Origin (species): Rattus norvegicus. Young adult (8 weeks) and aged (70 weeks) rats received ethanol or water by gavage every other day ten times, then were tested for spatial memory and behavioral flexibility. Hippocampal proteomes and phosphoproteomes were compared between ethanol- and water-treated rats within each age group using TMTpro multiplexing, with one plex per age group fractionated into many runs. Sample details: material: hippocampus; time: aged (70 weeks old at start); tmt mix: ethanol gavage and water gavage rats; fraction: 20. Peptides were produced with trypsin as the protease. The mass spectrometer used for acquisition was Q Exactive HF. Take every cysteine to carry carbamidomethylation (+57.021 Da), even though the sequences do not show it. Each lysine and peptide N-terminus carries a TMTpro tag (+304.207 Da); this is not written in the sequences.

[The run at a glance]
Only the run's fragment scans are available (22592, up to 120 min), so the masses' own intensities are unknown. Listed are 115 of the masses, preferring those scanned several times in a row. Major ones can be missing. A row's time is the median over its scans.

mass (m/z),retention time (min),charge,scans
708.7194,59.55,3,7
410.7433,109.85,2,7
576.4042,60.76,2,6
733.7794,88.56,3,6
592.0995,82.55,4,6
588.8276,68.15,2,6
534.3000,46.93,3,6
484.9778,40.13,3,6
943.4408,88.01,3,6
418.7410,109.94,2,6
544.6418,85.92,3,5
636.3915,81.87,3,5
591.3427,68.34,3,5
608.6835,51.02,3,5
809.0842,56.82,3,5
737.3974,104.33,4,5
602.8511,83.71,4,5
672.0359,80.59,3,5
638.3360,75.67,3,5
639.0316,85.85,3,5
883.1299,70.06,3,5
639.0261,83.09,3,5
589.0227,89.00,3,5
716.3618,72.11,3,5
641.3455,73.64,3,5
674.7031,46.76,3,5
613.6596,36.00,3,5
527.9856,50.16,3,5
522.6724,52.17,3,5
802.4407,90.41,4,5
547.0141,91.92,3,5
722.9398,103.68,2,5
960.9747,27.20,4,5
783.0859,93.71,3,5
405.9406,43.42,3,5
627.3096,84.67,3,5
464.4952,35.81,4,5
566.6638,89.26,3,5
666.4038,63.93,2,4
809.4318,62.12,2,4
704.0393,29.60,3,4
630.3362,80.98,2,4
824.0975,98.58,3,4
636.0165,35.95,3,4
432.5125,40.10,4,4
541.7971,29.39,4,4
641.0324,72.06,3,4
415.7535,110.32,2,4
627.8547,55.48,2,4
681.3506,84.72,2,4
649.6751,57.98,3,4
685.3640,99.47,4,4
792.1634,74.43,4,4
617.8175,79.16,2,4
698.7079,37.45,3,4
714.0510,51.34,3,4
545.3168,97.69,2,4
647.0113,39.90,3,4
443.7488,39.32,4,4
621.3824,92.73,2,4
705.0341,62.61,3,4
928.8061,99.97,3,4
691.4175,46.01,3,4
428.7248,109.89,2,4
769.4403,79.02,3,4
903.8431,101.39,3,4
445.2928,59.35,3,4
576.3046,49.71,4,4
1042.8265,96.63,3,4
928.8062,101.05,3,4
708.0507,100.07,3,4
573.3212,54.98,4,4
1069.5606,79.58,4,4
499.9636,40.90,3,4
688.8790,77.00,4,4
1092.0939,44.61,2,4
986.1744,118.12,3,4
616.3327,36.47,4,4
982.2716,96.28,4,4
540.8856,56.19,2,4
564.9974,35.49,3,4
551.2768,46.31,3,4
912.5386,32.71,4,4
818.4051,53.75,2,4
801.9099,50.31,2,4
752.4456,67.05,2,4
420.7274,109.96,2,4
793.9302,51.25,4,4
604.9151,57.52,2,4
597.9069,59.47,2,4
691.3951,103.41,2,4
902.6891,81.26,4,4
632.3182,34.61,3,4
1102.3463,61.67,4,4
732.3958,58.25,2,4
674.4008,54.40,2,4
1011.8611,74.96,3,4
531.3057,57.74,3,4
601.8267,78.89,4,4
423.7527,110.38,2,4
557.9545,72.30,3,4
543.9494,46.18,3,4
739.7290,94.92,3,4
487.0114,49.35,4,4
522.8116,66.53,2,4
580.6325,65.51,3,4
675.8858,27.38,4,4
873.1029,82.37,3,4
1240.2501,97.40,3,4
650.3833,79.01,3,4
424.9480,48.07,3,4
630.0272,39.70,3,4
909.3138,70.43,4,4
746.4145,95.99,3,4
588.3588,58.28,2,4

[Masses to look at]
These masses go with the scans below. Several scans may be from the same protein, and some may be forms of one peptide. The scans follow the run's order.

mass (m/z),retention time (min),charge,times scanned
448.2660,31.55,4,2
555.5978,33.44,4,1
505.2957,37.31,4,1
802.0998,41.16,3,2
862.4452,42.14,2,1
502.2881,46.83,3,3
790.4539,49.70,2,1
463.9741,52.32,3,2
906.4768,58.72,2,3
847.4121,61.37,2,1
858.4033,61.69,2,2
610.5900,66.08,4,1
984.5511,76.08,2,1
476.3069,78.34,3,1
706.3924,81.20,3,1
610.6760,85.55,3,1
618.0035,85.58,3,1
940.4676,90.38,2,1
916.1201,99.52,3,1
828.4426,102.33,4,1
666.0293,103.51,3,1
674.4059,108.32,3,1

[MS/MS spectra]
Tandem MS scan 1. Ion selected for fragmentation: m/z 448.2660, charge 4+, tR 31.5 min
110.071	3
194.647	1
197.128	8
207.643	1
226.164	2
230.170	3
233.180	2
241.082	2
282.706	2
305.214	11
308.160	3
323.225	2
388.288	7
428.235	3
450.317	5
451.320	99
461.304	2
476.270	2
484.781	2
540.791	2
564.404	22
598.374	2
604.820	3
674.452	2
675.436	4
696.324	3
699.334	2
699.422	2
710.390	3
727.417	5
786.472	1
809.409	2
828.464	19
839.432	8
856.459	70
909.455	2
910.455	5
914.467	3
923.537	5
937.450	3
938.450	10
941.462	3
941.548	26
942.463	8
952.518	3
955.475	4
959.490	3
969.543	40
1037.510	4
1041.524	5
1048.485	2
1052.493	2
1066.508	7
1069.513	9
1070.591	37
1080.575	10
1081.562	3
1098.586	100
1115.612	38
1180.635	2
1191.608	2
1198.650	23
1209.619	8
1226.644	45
Fragment annotation:
mz,ion
110.071,imm. H
226.164,y1++
282.706,y2++
305.214,cleaved tag
451.320,y1+
476.270,b5-H2O++
540.791,b6-H2O++
564.404,y2+
598.374,b2+
604.820,b7-H2O++
674.452,y3-H2O+
675.436,y3-NH3+
699.422,a3+
710.390,b3-NH3+
727.417,b3+
828.464,a4+
839.432,b4-NH3+
856.459,b4+
941.548,a5+
952.518,b5-NH3+
969.543,b5+
1070.591,a6+
1080.575,b6-H2O+
1081.562,b6-NH3+
1098.586,b6+
1198.650,a7+
1209.619,b7-NH3+
1226.644,b7+
Peptide: HREELEQLK, probability 0.99
Source protein: ubiquitinyl hydrolase 1 (Otud6b, A0A1W2Q6D9)

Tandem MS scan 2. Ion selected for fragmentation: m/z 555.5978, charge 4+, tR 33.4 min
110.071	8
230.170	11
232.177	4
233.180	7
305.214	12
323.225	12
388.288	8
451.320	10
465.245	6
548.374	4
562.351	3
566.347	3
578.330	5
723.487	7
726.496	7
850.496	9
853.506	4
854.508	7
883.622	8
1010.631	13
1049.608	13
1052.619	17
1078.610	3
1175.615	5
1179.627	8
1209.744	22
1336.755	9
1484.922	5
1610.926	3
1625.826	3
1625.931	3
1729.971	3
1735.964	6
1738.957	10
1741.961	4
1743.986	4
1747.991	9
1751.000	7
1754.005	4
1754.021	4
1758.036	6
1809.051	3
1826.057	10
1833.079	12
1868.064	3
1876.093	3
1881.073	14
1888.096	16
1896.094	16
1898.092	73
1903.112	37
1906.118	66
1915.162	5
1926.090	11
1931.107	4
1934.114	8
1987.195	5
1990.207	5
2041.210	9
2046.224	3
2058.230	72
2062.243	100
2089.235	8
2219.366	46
Fragment annotation:
mz,ion
305.214,cleaved tag
451.320,y1+
465.245,b1+
578.330,b2+
883.622,y2+
1010.631,b3+
1209.744,y5+
1336.755,b6+
2219.366,prec+
Peptide: CIKPNDKK, probability 0.90
Source protein: Unconventional myosin-Id (Myo1d, Q63357) (or a close relative)

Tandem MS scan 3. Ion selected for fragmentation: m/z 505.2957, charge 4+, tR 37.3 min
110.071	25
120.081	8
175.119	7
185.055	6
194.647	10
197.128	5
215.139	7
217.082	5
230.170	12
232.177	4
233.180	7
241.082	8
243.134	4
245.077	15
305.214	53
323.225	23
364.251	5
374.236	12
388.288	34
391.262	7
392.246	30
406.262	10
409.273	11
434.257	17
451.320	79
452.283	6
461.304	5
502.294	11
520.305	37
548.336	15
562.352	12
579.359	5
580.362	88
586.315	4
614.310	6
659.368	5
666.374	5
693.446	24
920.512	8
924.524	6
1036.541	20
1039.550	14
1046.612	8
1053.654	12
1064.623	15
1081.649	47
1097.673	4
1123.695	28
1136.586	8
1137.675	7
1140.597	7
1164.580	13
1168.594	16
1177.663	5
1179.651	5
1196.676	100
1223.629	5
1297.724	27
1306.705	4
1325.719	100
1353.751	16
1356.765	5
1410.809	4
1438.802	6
Fragment annotation:
mz,ion
215.139,int EL-CO
217.082,int DE-CO
243.134,int EL
245.077,int DE
305.214,cleaved tag
364.251,a1+
392.246,b1+
451.320,y1+
502.294,b2-H2O+
520.305,b2+
548.336,int KD
562.352,y2-H2O+
580.362,y2+
693.446,y3+
1053.654,a4+
1064.623,b4-NH3+
1081.649,b4+
1179.651,b5-NH3+
1196.676,b5+
1297.724,a6+
1325.719,b6+
1410.809,a7+
1438.802,b7+
Peptide: SQEKDELEK, probability 0.99
Source protein: Apoptotic chromatin condensation inducer in the nucleus (Acin1, E9PST5)

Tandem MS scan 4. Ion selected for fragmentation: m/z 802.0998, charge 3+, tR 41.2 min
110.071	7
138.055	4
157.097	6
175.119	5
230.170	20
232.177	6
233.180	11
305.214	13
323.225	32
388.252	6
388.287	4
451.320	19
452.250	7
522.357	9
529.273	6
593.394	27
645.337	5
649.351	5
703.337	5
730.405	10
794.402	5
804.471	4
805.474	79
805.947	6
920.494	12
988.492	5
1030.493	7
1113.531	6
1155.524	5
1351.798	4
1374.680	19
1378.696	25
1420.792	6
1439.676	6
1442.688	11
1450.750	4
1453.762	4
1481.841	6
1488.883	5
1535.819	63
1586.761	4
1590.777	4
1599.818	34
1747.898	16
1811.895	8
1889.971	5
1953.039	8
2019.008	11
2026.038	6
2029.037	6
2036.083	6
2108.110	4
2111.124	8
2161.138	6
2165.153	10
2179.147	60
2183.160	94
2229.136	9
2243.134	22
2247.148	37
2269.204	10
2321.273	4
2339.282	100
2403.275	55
Fragment annotation:
mz,ion
305.214,cleaved tag
451.320,y1+
452.250,b1+
522.357,y2+
593.394,y3+
730.405,b5-CH4SO+
794.402,b5+
805.474,y5+
805.947,y9++
920.494,y6+
988.492,b7-CH4SO+
1420.792,b8-CH4SO+
1481.841,y8+
1535.819,b9-CH4SO+
1599.818,b9+
1747.898,b11-CH4SO+
1811.895,b11+
1889.971,b13-CH4SO+
1953.039,y13+
Peptide: M(ox)LGGDEEKDPDAAK, probability 0.99
Source protein: Complexin-1 (Cplx1, P63041)

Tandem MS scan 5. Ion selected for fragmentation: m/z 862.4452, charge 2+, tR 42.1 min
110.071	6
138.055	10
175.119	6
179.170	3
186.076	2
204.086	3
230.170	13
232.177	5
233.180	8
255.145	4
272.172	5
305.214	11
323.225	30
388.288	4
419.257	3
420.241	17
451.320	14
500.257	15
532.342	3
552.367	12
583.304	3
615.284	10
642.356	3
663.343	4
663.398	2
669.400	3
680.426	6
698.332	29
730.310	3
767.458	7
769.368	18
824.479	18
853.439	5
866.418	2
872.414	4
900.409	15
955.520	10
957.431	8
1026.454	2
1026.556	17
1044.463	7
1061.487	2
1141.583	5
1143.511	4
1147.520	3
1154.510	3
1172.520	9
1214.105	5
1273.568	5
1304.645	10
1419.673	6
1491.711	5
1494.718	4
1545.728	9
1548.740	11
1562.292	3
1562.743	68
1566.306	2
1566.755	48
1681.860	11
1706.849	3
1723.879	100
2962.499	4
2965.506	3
Fragment annotation:
mz,ion
305.214,cleaved tag
420.241,b1+
451.320,y1+
552.367,y2+
583.304,b2+
663.398,y3-NH3+
680.426,y3+
698.332,b3+
767.458,y4+
769.368,b4+
824.479,y5+
853.439,prec-H2O++
872.414,a5+
900.409,b5+
955.520,y6+
957.431,b6+
1026.454,b7-H2O+
1026.556,y7+
1044.463,b7+
1141.583,y8+
1154.510,b8-H2O+
1172.520,b8+
1273.568,b9+
1304.645,y9+
1723.879,prec+
Peptide: DYDAMGSQTK, probability 0.99
Source protein: RuvB-like helicase (Ruvbl2, Q4QQS4)

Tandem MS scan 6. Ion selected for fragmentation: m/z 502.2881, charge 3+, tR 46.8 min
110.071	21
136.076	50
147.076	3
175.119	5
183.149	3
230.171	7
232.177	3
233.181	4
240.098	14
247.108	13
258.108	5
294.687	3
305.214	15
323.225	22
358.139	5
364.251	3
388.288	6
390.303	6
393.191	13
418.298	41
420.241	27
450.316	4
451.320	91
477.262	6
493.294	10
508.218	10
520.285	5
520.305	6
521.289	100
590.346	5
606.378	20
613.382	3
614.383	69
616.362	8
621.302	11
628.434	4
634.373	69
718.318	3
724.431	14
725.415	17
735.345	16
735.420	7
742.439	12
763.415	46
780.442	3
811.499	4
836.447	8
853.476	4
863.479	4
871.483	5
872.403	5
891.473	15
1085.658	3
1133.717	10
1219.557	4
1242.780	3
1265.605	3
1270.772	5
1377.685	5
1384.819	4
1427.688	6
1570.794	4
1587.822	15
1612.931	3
Fragment annotation:
mz,ion
136.076,imm. Y
240.098,int EQ-H2O
258.108,int EQ
305.214,cleaved tag
420.241,b1+
451.320,y1+
493.294,a2+
521.289,b2+
606.378,a3+
614.383,y2+
616.362,b3-H2O+
634.373,b3+
724.431,y3-H2O+
725.415,y3-NH3+
735.420,a4+
742.439,y3+
763.415,b4+
853.476,y4-H2O+
863.479,a5+
871.483,y4+
891.473,b5+
Peptide: DTIEQYK, probability 0.99
Source protein: Unconventional myosin-Id (Myo1d, Q63357)

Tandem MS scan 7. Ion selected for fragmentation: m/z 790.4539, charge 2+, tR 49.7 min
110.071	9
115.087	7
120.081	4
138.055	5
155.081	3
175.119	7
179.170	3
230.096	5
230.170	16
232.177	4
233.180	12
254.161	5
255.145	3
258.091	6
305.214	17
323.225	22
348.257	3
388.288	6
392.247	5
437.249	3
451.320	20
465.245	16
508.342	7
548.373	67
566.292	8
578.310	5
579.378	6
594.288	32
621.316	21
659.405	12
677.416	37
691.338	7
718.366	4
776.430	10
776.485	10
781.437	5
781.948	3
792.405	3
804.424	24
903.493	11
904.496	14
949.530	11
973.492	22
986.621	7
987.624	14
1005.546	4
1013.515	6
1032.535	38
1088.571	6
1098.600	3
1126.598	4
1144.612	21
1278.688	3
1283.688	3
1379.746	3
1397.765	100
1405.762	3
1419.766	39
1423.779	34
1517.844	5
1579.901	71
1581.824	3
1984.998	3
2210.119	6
Fragment annotation: no assignments
Peptide: unassigned

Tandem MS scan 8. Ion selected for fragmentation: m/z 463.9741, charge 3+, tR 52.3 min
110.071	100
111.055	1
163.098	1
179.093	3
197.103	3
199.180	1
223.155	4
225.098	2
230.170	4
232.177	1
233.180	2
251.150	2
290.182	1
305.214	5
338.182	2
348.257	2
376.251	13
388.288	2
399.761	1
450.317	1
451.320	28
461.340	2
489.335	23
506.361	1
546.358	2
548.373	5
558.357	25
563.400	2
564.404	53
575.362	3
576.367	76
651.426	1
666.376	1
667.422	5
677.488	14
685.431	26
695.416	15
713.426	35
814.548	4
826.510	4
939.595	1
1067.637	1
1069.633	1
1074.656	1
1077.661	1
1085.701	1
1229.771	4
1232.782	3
Fragment annotation:
mz,ion
110.071,imm. H
197.103,int SH-CO
223.155,int HI-CO
225.098,int SH
251.150,int HI
305.214,cleaved tag
338.182,int LSH
348.257,a1+
376.251,b1+
451.320,y1+
461.340,a2+
489.335,b2+
548.373,a3+
558.357,b3-H2O+
564.404,y2+
576.367,b3+
677.488,y3+
685.431,a4+
695.416,b4-H2O+
713.426,b4+
814.548,y4+
826.510,b5+
939.595,b6+
Peptide: ALSHILK, probability 0.99
Source protein: ubiquitinyl hydrolase 1 (Otud6b, A0A1W2Q6D9)

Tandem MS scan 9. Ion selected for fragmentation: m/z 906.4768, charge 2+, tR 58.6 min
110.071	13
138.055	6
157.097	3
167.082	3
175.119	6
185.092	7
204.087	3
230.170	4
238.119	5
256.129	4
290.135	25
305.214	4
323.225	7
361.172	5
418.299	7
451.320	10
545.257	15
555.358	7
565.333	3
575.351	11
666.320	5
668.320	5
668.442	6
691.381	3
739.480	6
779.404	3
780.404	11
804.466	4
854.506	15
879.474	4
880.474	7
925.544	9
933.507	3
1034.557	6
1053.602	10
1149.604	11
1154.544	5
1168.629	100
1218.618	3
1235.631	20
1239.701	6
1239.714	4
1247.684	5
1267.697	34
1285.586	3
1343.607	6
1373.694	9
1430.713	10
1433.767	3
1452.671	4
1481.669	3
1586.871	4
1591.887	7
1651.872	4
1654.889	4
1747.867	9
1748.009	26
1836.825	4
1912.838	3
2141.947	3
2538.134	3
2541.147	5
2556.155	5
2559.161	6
Fragment annotation:
mz,ion
110.071,imm. H
157.097,int PS-CO
167.082,int PS-H2O
185.092,int PS
238.119,int PSA-H2O
256.129,int PSA
290.135,y3+
305.214,cleaved tag
361.172,y4+
418.299,b1+
545.257,y6+
555.358,b2+
668.442,b3+
739.480,b4+
854.506,b5+
925.544,b6+
1053.602,b7+
1168.629,b8+
1239.701,a9+
1267.697,b9+
1433.767,b11-H2O+
Peptide: LHLADAQDVPSAPSS, probability 0.99
Source protein: Coiled-coil domain containing 28A (Ccdc28a, Q498D0)

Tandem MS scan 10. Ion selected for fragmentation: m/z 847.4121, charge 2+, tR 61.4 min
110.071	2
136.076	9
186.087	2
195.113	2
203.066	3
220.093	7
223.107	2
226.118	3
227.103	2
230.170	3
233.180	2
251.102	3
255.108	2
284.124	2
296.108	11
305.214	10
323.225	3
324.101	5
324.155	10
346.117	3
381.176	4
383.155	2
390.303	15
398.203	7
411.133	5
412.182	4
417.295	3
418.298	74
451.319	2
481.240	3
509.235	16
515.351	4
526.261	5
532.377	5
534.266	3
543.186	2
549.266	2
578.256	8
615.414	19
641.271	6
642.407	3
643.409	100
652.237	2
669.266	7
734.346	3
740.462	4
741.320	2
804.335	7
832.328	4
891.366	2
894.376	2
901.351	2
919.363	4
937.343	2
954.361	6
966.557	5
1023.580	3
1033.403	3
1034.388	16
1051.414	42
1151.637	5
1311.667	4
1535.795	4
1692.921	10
Fragment annotation:
mz,ion
136.076,imm. Y
186.087,int GQ
195.113,int PP
203.066,y2-NH3+
220.093,y2+
223.107,int YS-CO
226.118,int PQ
227.103,int PE
251.102,int YS
284.124,int PEG
296.108,int CY-CO
305.214,cleaved tag
324.101,int CY
324.155,int PPE
346.117,int GQC
381.176,int PPEG
383.155,y3+
390.303,a1+
411.133,int CYS
412.182,int PEGQ
418.298,b1+
509.235,int PPEGQ
515.351,b2+
543.186,y4+
549.266,int PQPPE
615.414,a3+
643.409,b3+
669.266,int PPEGQC
740.462,b4+
937.343,y8-NH3+
954.361,y8+
966.557,b6+
1023.580,b7+
1033.403,y9-H2O+
1034.388,y9-NH3+
1051.414,y9+
1151.637,b8+
1311.667,b9+
Peptide: LPQPPEGQCYSN, probability 0.99
Source protein: a variant or close relative of Ubiquitin-conjugating enzyme E2 variant 2 (Ube2v2, Q7M767)

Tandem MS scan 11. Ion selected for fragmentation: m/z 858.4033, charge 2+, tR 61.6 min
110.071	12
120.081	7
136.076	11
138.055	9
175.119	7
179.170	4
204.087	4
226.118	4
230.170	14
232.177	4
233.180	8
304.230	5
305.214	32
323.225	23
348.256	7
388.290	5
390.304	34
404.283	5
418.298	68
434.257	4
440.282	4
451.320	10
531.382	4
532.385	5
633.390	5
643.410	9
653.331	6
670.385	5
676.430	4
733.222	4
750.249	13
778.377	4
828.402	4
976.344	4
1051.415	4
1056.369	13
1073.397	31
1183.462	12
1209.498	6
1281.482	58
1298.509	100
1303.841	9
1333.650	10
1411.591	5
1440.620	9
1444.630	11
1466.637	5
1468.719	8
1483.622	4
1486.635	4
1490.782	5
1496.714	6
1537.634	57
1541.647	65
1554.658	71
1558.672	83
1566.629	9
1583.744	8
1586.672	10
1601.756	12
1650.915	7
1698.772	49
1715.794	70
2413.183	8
Relative to scan 10, the neutral mass is about 21.98 Da heavier. The peaks in common include that scan's b1+ and b3+. Shifted by that mass: that scan's b9+ to 1333.650, y8+ to 976.344, y9+ to 1073.397.
Fragment annotation:
mz,ion
136.076,imm. Y
305.214,cleaved tag
390.304,a1+
418.298,b1+
643.410,b3+
976.344,y8+
1056.369,y9-NH3+
1073.397,y9+
1281.482,y11-NH3+
1298.509,y11+
1333.650,b9+
1468.719,a10+
1496.714,b10+
1583.744,b11+
1715.794,prec+
Peptide: LPQPPEGQCYSN with a sodium ion in place of a proton (+21.982 Da); the site is not settled, probability 0.90
Source protein: a variant or close relative of Ubiquitin-conjugating enzyme E2 variant 2 (Ube2v2, Q7M767)

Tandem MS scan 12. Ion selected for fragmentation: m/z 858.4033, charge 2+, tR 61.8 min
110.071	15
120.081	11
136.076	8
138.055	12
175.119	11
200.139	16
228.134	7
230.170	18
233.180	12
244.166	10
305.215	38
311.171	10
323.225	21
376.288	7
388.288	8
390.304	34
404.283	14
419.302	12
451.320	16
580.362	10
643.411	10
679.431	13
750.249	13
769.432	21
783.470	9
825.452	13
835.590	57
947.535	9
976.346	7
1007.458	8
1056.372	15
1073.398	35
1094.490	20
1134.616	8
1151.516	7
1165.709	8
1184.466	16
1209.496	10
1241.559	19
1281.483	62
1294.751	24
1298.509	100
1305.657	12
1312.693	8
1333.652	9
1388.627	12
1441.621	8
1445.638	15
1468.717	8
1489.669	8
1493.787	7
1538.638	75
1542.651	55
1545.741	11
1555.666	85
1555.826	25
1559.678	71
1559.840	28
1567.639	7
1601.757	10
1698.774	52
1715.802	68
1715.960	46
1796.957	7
Fragment annotation:
mz,ion
136.076,imm. Y
305.215,cleaved tag
390.304,a1+
643.411,b3+
976.346,y8+
1056.372,y9-NH3+
1073.398,y9+
1281.483,y11-NH3+
1298.509,y11+
1305.657,a9+
1333.652,b9+
1715.802,prec+
Peptide: LPQPPEGQCYSN with a sodium ion in place of a proton (+21.982 Da) (unlocalised), probability 0.40 / another sequence or form, probability 0.60
Source protein: a variant or close relative of Ubiquitin-conjugating enzyme E2 variant 2 (Ube2v2, Q7M767), if the peptide is right

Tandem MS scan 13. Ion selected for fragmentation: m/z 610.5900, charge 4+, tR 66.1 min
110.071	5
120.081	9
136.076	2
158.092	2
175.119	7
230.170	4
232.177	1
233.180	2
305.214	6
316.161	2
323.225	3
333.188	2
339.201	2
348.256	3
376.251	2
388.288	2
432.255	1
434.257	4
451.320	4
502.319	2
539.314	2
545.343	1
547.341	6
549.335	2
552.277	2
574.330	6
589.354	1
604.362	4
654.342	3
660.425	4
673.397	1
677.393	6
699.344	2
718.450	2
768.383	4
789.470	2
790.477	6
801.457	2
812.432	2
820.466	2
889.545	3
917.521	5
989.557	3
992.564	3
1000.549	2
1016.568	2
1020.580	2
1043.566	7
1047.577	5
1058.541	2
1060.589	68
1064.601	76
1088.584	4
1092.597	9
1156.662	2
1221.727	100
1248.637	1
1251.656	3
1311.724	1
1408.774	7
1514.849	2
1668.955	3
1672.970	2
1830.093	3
Fragment annotation:
mz,ion
120.081,imm. F
158.092,y1-NH3+
175.119,y1+
305.214,cleaved tag
434.257,b1+
547.341,b2+
660.425,b3+
789.470,b4+
917.521,b5+
1311.724,y8+
1408.774,y9+
Peptide: ELLEQNPGKFEELER, probability 0.90
Source protein: TBC1 domain family, member 10b (Predicted) (Tbc1d10b, A6I9M3)

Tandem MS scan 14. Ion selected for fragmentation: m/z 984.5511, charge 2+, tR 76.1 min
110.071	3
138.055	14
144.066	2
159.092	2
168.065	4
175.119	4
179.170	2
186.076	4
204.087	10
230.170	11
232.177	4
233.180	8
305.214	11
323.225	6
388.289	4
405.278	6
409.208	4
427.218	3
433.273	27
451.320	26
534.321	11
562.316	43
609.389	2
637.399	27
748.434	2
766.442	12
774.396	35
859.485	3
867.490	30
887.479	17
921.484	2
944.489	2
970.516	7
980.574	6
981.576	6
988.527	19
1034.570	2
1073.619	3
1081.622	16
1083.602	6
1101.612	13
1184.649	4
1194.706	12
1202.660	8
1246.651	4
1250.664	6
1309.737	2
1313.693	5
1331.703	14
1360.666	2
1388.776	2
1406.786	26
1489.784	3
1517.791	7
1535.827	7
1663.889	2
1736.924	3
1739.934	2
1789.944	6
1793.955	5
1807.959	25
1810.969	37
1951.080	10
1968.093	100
Fragment annotation:
mz,ion
159.092,imm. W
305.214,cleaved tag
405.278,a1+
427.218,int PDIT
433.273,b1+
451.320,y1+
534.321,a2+
562.316,b2+
637.399,y2+
748.434,y3-H2O+
766.442,y3+
774.396,b4+
859.485,a5+
867.490,y4+
887.479,b5+
970.516,b6-H2O+
980.574,y5+
981.576,y5+ iso1
988.527,b6+
1073.619,a7+
1081.622,y6+
1083.602,b7-H2O+
1101.612,b7+
1184.649,b8-H2O+
1194.706,y7+
1202.660,b8+
1309.737,y8+
1313.693,b9-H2O+
1331.703,b9+
1388.776,y9-H2O+
1406.786,y9+
1489.784,a10+
1517.791,b10+
1535.827,y10+
1968.093,prec+
Peptide: QEPDITITEWK, probability 0.99
Source protein: Phosphorylase b kinase regulatory subunit (Phkb, A0A8I5Y5Q0)

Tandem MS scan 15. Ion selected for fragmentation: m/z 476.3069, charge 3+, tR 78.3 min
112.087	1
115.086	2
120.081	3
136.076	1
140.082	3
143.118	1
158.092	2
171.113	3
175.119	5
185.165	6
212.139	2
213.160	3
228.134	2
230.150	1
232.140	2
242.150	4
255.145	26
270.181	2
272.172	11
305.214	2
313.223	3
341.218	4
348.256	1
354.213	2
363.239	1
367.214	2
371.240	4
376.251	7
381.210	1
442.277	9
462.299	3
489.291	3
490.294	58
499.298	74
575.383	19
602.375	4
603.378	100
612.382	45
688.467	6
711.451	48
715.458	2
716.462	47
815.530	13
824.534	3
Fragment annotation:
mz,ion
112.087,imm. R-NH3
143.118,int LG-CO
158.092,y1-NH3+
171.113,int LG
175.119,y1+
185.165,int IV-CO
213.160,int IV
228.134,int NL
242.150,int LGA
255.145,y2-NH3+
270.181,int VLG
272.172,y2+
305.214,cleaved tag
341.218,int NLI
348.256,a1+
354.213,y3-NH3+
371.240,y3+
376.251,b1+
442.277,y4+
462.299,a2+
490.294,b2+
499.298,y5+
575.383,a3+
603.378,b3+
612.382,y6+
688.467,a4+
711.451,y7+
716.462,b4+
815.530,b5+
824.534,y8+
Peptide: ANLIVLGAVPR, probability 0.99
Source protein: Armadillo repeat-containing protein 8 (Armc8, F1M943)

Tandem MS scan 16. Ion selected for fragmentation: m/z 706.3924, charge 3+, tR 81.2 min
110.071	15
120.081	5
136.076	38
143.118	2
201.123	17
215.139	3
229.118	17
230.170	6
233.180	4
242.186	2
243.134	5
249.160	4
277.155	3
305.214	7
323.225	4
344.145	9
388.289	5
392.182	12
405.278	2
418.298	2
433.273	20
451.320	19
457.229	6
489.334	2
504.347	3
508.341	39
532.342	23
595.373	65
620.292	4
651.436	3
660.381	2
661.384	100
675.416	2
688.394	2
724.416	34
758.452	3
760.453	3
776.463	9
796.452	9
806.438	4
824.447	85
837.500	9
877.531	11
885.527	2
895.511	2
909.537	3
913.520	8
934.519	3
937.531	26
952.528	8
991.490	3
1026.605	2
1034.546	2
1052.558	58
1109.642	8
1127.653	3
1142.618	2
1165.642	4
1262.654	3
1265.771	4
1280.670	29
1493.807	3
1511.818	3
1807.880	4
Fragment annotation:
mz,ion
136.076,imm. Y
201.123,int VE-CO
215.139,int LE-CO
229.118,int VE
243.134,int LE
249.160,int YL-CO
277.155,int YL
305.214,cleaved tag
344.145,int DLD
392.182,int VEY
405.278,a1+
433.273,b1+
451.320,y1+
457.229,int LDLD
504.347,a2+
508.341,y2+
532.342,b2+
595.373,y3+
661.384,b3+
724.416,y4+
796.452,a4+
806.438,b4-H2O+
824.447,b4+
837.500,y5+
909.537,a5+
934.519,y6-H2O+
937.531,b5+
952.528,y6+
1034.546,b6-H2O+
1052.558,b6+
1165.642,b7+
1262.654,b8-H2O+
1280.670,b8+
Peptide: QVEYLDLDLESGK, probability 0.99
Source protein: GRB2-associated binding protein 1 (Gab1, A0ABK0M2Z7)

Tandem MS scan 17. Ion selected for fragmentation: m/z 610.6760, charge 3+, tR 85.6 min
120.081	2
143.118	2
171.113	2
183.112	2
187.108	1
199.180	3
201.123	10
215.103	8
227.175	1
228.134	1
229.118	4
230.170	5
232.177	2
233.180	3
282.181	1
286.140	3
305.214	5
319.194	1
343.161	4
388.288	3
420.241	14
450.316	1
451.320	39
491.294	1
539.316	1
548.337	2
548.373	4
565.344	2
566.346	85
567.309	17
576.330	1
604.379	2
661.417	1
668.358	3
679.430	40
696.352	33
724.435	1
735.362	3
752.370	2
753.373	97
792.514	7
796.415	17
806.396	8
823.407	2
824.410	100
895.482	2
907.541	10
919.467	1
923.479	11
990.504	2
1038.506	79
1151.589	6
Fragment annotation:
mz,ion
120.081,imm. F
143.118,int AV-CO
171.113,int AV
187.108,int VD-CO
199.180,int LL-CO
201.123,int DL-CO
215.103,int VD
227.175,int LL
228.134,int GAV
229.118,int DL
286.140,int AVD
305.214,cleaved tag
343.161,int GAVD
420.241,b1+
451.320,y1+
539.316,a2+
548.337,y2-H2O+
566.346,y2+
567.309,b2+
661.417,y3-H2O+
668.358,a3+
679.430,y3+
696.352,b3+
735.362,b4-H2O+
753.373,b4+
792.514,y4+
796.415,a5+
806.396,b5-H2O+
824.410,b5+
895.482,a6+
907.541,y5+
923.479,b6+
1038.506,b7+
1151.589,b8+
Peptide: DFEGAVDLLDK, probability 0.99
Source protein: Exocyst complex component 8 (Exoc8, O54924)

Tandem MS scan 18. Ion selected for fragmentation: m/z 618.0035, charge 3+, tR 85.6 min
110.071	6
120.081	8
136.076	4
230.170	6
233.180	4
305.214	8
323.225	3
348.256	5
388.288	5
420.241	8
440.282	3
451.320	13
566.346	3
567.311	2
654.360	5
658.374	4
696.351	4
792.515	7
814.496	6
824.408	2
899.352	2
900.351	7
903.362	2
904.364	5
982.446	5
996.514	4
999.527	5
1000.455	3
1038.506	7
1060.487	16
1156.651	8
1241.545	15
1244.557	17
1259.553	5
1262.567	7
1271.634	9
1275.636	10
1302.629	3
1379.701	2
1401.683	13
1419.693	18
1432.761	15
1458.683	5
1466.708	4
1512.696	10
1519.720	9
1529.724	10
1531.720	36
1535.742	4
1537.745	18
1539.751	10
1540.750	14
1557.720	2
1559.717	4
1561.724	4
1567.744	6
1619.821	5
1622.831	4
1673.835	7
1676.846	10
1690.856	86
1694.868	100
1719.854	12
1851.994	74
Fragment annotation:
mz,ion
120.081,imm. F
305.214,cleaved tag
420.241,b1+
451.320,y1+
566.346,y2+
567.311,b2+
696.351,b3+
792.515,y4+
824.408,b5+
1060.487,b7+
1156.651,y8+
1401.683,b10+
1432.761,y10+
1851.994,prec+
Peptide: DFEGAVDLLDK and a sodium ion in place of a proton (+21.982 Da), position not fixed by the fragments, probability 0.40 / another sequence or form, probability 0.60
Source protein: Exocyst complex component 8 (Exoc8, O54924), if the peptide is right

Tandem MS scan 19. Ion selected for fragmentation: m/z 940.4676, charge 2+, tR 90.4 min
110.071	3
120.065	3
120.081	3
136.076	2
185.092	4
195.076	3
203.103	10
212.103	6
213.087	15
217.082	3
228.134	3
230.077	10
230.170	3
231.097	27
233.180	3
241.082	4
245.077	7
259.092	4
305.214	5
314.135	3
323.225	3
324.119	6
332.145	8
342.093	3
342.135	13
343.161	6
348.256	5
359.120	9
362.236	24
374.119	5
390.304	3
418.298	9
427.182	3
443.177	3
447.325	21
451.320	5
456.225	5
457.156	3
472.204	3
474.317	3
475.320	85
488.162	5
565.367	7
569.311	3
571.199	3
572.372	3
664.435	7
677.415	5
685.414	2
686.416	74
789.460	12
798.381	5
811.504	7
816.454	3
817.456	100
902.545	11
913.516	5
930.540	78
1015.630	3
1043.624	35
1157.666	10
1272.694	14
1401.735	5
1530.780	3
Fragment annotation:
mz,ion
120.065,y1+
212.103,int PN
217.082,int DE-CO
228.134,int LN
230.077,int ND
231.097,y2-H2O+
241.082,int EE-H2O
245.077,int DE
259.092,int EE
305.214,cleaved tag
332.145,y3-H2O+
343.161,int LND
359.120,int NDE
362.236,b1+
374.119,int DEE
447.325,a2+
456.225,int IPNM
472.204,int LNDE
475.320,b2+
488.162,int NDEE
569.311,int PNMLL
572.372,b3+
686.416,b4+
789.460,a5+
817.456,b5+
902.545,a6+
913.516,b6-NH3+
930.540,b6+
1015.630,a7+
1043.624,b7+
1157.666,b8+
1272.694,b9+
1401.735,b10+
1530.780,b11+
Peptide: GIPNMLLNDEETET, probability 0.99
Source protein: Multifunctional methyltransferase subunit TRM112-like protein (Trmt112, B2RYS9)

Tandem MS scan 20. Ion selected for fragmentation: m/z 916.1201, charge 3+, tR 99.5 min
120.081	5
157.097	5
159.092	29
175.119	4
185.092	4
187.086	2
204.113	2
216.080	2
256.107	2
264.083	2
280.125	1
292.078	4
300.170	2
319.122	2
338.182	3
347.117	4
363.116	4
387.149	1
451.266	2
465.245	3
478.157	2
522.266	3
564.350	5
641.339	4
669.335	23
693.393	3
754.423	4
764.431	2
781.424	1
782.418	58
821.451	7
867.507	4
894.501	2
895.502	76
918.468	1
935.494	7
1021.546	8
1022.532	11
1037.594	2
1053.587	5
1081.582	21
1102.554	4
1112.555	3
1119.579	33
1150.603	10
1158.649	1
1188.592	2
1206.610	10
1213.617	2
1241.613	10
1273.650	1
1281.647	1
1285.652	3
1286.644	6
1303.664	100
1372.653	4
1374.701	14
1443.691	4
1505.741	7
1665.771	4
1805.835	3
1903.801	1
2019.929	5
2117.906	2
Fragment annotation:
mz,ion
120.081,imm. F
157.097,int PS-CO
159.092,imm. W
175.119,y1+
185.092,int PS
264.083,int CM-CO
292.078,int CM
300.170,int LW
319.122,int WC-CO
338.182,y2+
347.117,int WC
363.116,int CMA
451.266,y3+
465.245,b1+
478.157,int WCM
522.266,b2+
564.350,y4+
641.339,a3+
669.335,b3+
693.393,y5+
754.423,a4+
764.431,y6+
782.418,b4+
821.451,y7+
867.507,a5+
895.502,b5+
918.468,y8-NH3+
935.494,y8+
1022.532,y9+
1053.587,a6+
1081.582,b6+
1102.554,y10-NH3+
1119.579,y10+
1188.592,y11-H2O+
1206.610,y11+
1213.617,a7+
1241.613,b7+
1285.652,y12-H2O+
1286.644,y12-NH3+
1303.664,y12+
1372.653,b8+
1374.701,y13+
1443.691,b9+
1505.741,y14+
1665.771,y15+
Peptide: CGFLLWCMAPSPSNGAELLYR, probability 0.99
Source protein: Receptor expression-enhancing protein 5 (Reep5, B2RZ37)

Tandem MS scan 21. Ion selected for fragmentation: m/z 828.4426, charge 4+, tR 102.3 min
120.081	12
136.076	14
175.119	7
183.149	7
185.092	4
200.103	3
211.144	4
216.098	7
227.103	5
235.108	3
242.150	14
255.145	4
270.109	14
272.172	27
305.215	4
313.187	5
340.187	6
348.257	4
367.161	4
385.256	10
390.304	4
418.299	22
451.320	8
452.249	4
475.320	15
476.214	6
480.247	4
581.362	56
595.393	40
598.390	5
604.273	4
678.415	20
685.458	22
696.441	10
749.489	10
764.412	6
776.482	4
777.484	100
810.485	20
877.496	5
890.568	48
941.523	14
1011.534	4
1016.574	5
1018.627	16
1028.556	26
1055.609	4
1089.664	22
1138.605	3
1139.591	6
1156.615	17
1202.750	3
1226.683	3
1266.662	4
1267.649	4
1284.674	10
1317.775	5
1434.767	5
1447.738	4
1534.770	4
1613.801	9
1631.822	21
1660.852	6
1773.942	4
Fragment annotation:
mz,ion
120.081,imm. F
136.076,imm. Y
175.119,y1+
183.149,int PI-CO
185.092,int PS
200.103,int QA
211.144,int PI
216.098,int NT
242.150,int LQ
255.145,y2-NH3+
272.172,y2+
305.215,cleaved tag
313.187,int LQA
385.256,y3+
390.304,a1+
418.299,b1+
476.214,int PSYQ
581.362,b2+
595.393,y5+
604.273,int PSYQQ
678.415,b3+
696.441,y6+
749.489,a4+
777.484,b4+
810.485,y7+
890.568,b5+
941.523,y8+
1011.534,y9-NH3+
1018.627,b6+
1028.556,y9+
1089.664,b7+
1138.605,y10-H2O+
1139.591,y10-NH3+
1156.615,y10+
1202.750,b8+
1266.662,y11-H2O+
1267.649,y22++
1284.674,y11+
1317.775,b9+
1447.738,y12+
1534.770,y13+
1613.801,y14-H2O+
1631.822,y14+
Peptide: IYPVLQALDFNTPSYQQSMNTPILPR, probability 0.99
Source protein: Neutral cholesterol ester hydrolase 1 (Nceh1, B2GV54)

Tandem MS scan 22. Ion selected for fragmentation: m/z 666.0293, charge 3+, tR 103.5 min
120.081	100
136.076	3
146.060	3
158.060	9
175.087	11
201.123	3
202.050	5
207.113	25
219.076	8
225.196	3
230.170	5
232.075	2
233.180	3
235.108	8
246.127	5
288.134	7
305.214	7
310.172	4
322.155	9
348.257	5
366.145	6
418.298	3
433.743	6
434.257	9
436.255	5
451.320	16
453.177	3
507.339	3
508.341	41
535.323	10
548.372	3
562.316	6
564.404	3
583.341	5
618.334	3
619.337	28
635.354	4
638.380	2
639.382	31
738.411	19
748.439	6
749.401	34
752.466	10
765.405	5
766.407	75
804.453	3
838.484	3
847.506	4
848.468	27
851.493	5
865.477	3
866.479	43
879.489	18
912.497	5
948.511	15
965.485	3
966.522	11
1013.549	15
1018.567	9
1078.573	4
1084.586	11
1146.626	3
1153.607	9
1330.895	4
Fragment annotation:
mz,ion
120.081,imm. F
201.123,int TV
232.075,int AC
305.214,cleaved tag
436.255,b1+
451.320,y1+
508.341,y2+
535.323,b2+
639.382,y3+
749.401,b4-H2O+
752.466,y4+
838.484,a5+
848.468,b5-H2O+
866.479,b5+
912.497,y5+
1013.549,b6+
1084.586,b7+
Peptide: MVMTVFACLMGK, probability 0.99
Source protein: Lymphocyte cytosolic protein 1 (Lcp1, A0A8I6G984)

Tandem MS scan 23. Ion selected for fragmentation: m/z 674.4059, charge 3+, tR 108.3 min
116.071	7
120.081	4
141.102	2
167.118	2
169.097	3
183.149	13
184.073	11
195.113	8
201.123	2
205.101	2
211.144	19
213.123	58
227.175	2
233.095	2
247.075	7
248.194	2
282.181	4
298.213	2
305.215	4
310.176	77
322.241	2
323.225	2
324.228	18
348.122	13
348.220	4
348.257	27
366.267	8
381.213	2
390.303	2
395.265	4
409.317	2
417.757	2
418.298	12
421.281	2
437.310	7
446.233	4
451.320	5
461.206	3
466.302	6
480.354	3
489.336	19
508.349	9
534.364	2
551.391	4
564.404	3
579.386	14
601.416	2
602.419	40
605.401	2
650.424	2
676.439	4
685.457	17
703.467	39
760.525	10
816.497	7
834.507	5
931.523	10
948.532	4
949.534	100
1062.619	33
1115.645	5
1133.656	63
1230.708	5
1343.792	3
Fragment annotation:
mz,ion
116.071,y1+
141.102,int AP-CO
169.097,int AP
183.149,int PL-CO
195.113,y2-H2O+
205.101,int TM-CO
211.144,int PL
213.123,y2+
227.175,int LL
233.095,int TM
247.075,int MD
282.181,int LAP
298.213,int LLA
305.215,cleaved tag
310.176,y3+
324.228,int PLL
348.122,int TMD
381.213,y4+
390.303,a1+
395.265,int LAPL
418.298,b1+
437.310,int PLLL
461.206,int LTMD
489.336,b2+
508.349,int PLLLA
579.386,int PLLLAA
602.419,b3+
685.457,b4-H2O+
703.467,b4+
816.497,b5-H2O+
834.507,b5+
931.523,b6-H2O+
949.534,b6+
1062.619,b7+
1115.645,b8-H2O+
1133.656,b8+
1230.708,b9+
1343.792,b10+
Peptide: IALTMDLAPLLLAAPPP, probability 0.99
Source protein: UPF0598 protein C8orf82 homolog (Q642A4)

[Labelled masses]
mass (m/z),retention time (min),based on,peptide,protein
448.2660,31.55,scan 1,HREELEQLK,Otud6b
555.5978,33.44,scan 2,CIKPNDKK,Myo1d (or a close relative)
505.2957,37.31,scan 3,SQEKDELEK,Acin1
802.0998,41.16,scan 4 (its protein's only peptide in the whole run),M(ox)LGGDEEKDPDAAK,Cplx1 (rests on one peptide)
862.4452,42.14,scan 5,DYDAMGSQTK,Ruvbl2
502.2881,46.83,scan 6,DTIEQYK,Myo1d
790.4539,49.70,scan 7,unassigned,-
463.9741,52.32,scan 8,ALSHILK,Otud6b
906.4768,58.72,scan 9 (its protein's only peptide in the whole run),LHLADAQDVPSAPSS,Ccdc28a (rests on one peptide)
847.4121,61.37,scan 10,LPQPPEGQCYSN,a variant or close relative of Ube2v2
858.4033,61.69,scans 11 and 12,LPQPPEGQCYSN with a sodium ion in place of a proton (+21.982 Da); the site is not settled,a variant or close relative of Ube2v2
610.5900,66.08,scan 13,ELLEQNPGKFEELER,Tbc1d10b
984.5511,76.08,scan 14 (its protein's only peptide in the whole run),QEPDITITEWK,Phkb (rests on one peptide)
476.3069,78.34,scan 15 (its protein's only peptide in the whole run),ANLIVLGAVPR,Armc8 (rests on one peptide)
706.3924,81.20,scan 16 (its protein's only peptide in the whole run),QVEYLDLDLESGK,Gab1 (rests on one peptide)
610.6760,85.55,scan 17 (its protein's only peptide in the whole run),DFEGAVDLLDK,Exoc8 (rests on one peptide)
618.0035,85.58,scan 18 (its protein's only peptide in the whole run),DFEGAVDLLDK with a sodium ion in place of a proton (+21.982 Da); the site is not settled (only a guess),"Exoc8, if the peptide is right (rests on one peptide)"
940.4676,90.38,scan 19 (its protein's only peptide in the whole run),GIPNMLLNDEETET,Trmt112 (rests on one peptide)
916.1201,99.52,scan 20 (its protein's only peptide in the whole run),CGFLLWCMAPSPSNGAELLYR,Reep5 (rests on one peptide)
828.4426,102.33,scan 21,IYPVLQALDFNTPSYQQSMNTPILPR,Nceh1
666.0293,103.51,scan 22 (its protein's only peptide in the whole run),MVMTVFACLMGK,Lcp1 (rests on one peptide)
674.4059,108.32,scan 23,IALTMDLAPLLLAAPPP,UPF0598 protein C8orf82 homolog (Q642A4)

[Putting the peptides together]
- Scans 1 and 8: 2 peptides of ubiquitinyl hydrolase 1 (Otud6b, A0A1W2Q6D9). These scans cover residues 94-102 and 264-270 of its 333 residues.
- Scans 2 and 6: 2 peptides of Unconventional myosin-Id (Myo1d, Q63357). These scans cover residues 61-67 and 589-596 of its 1006 residues. 1 of the peptides could also come from a close relative.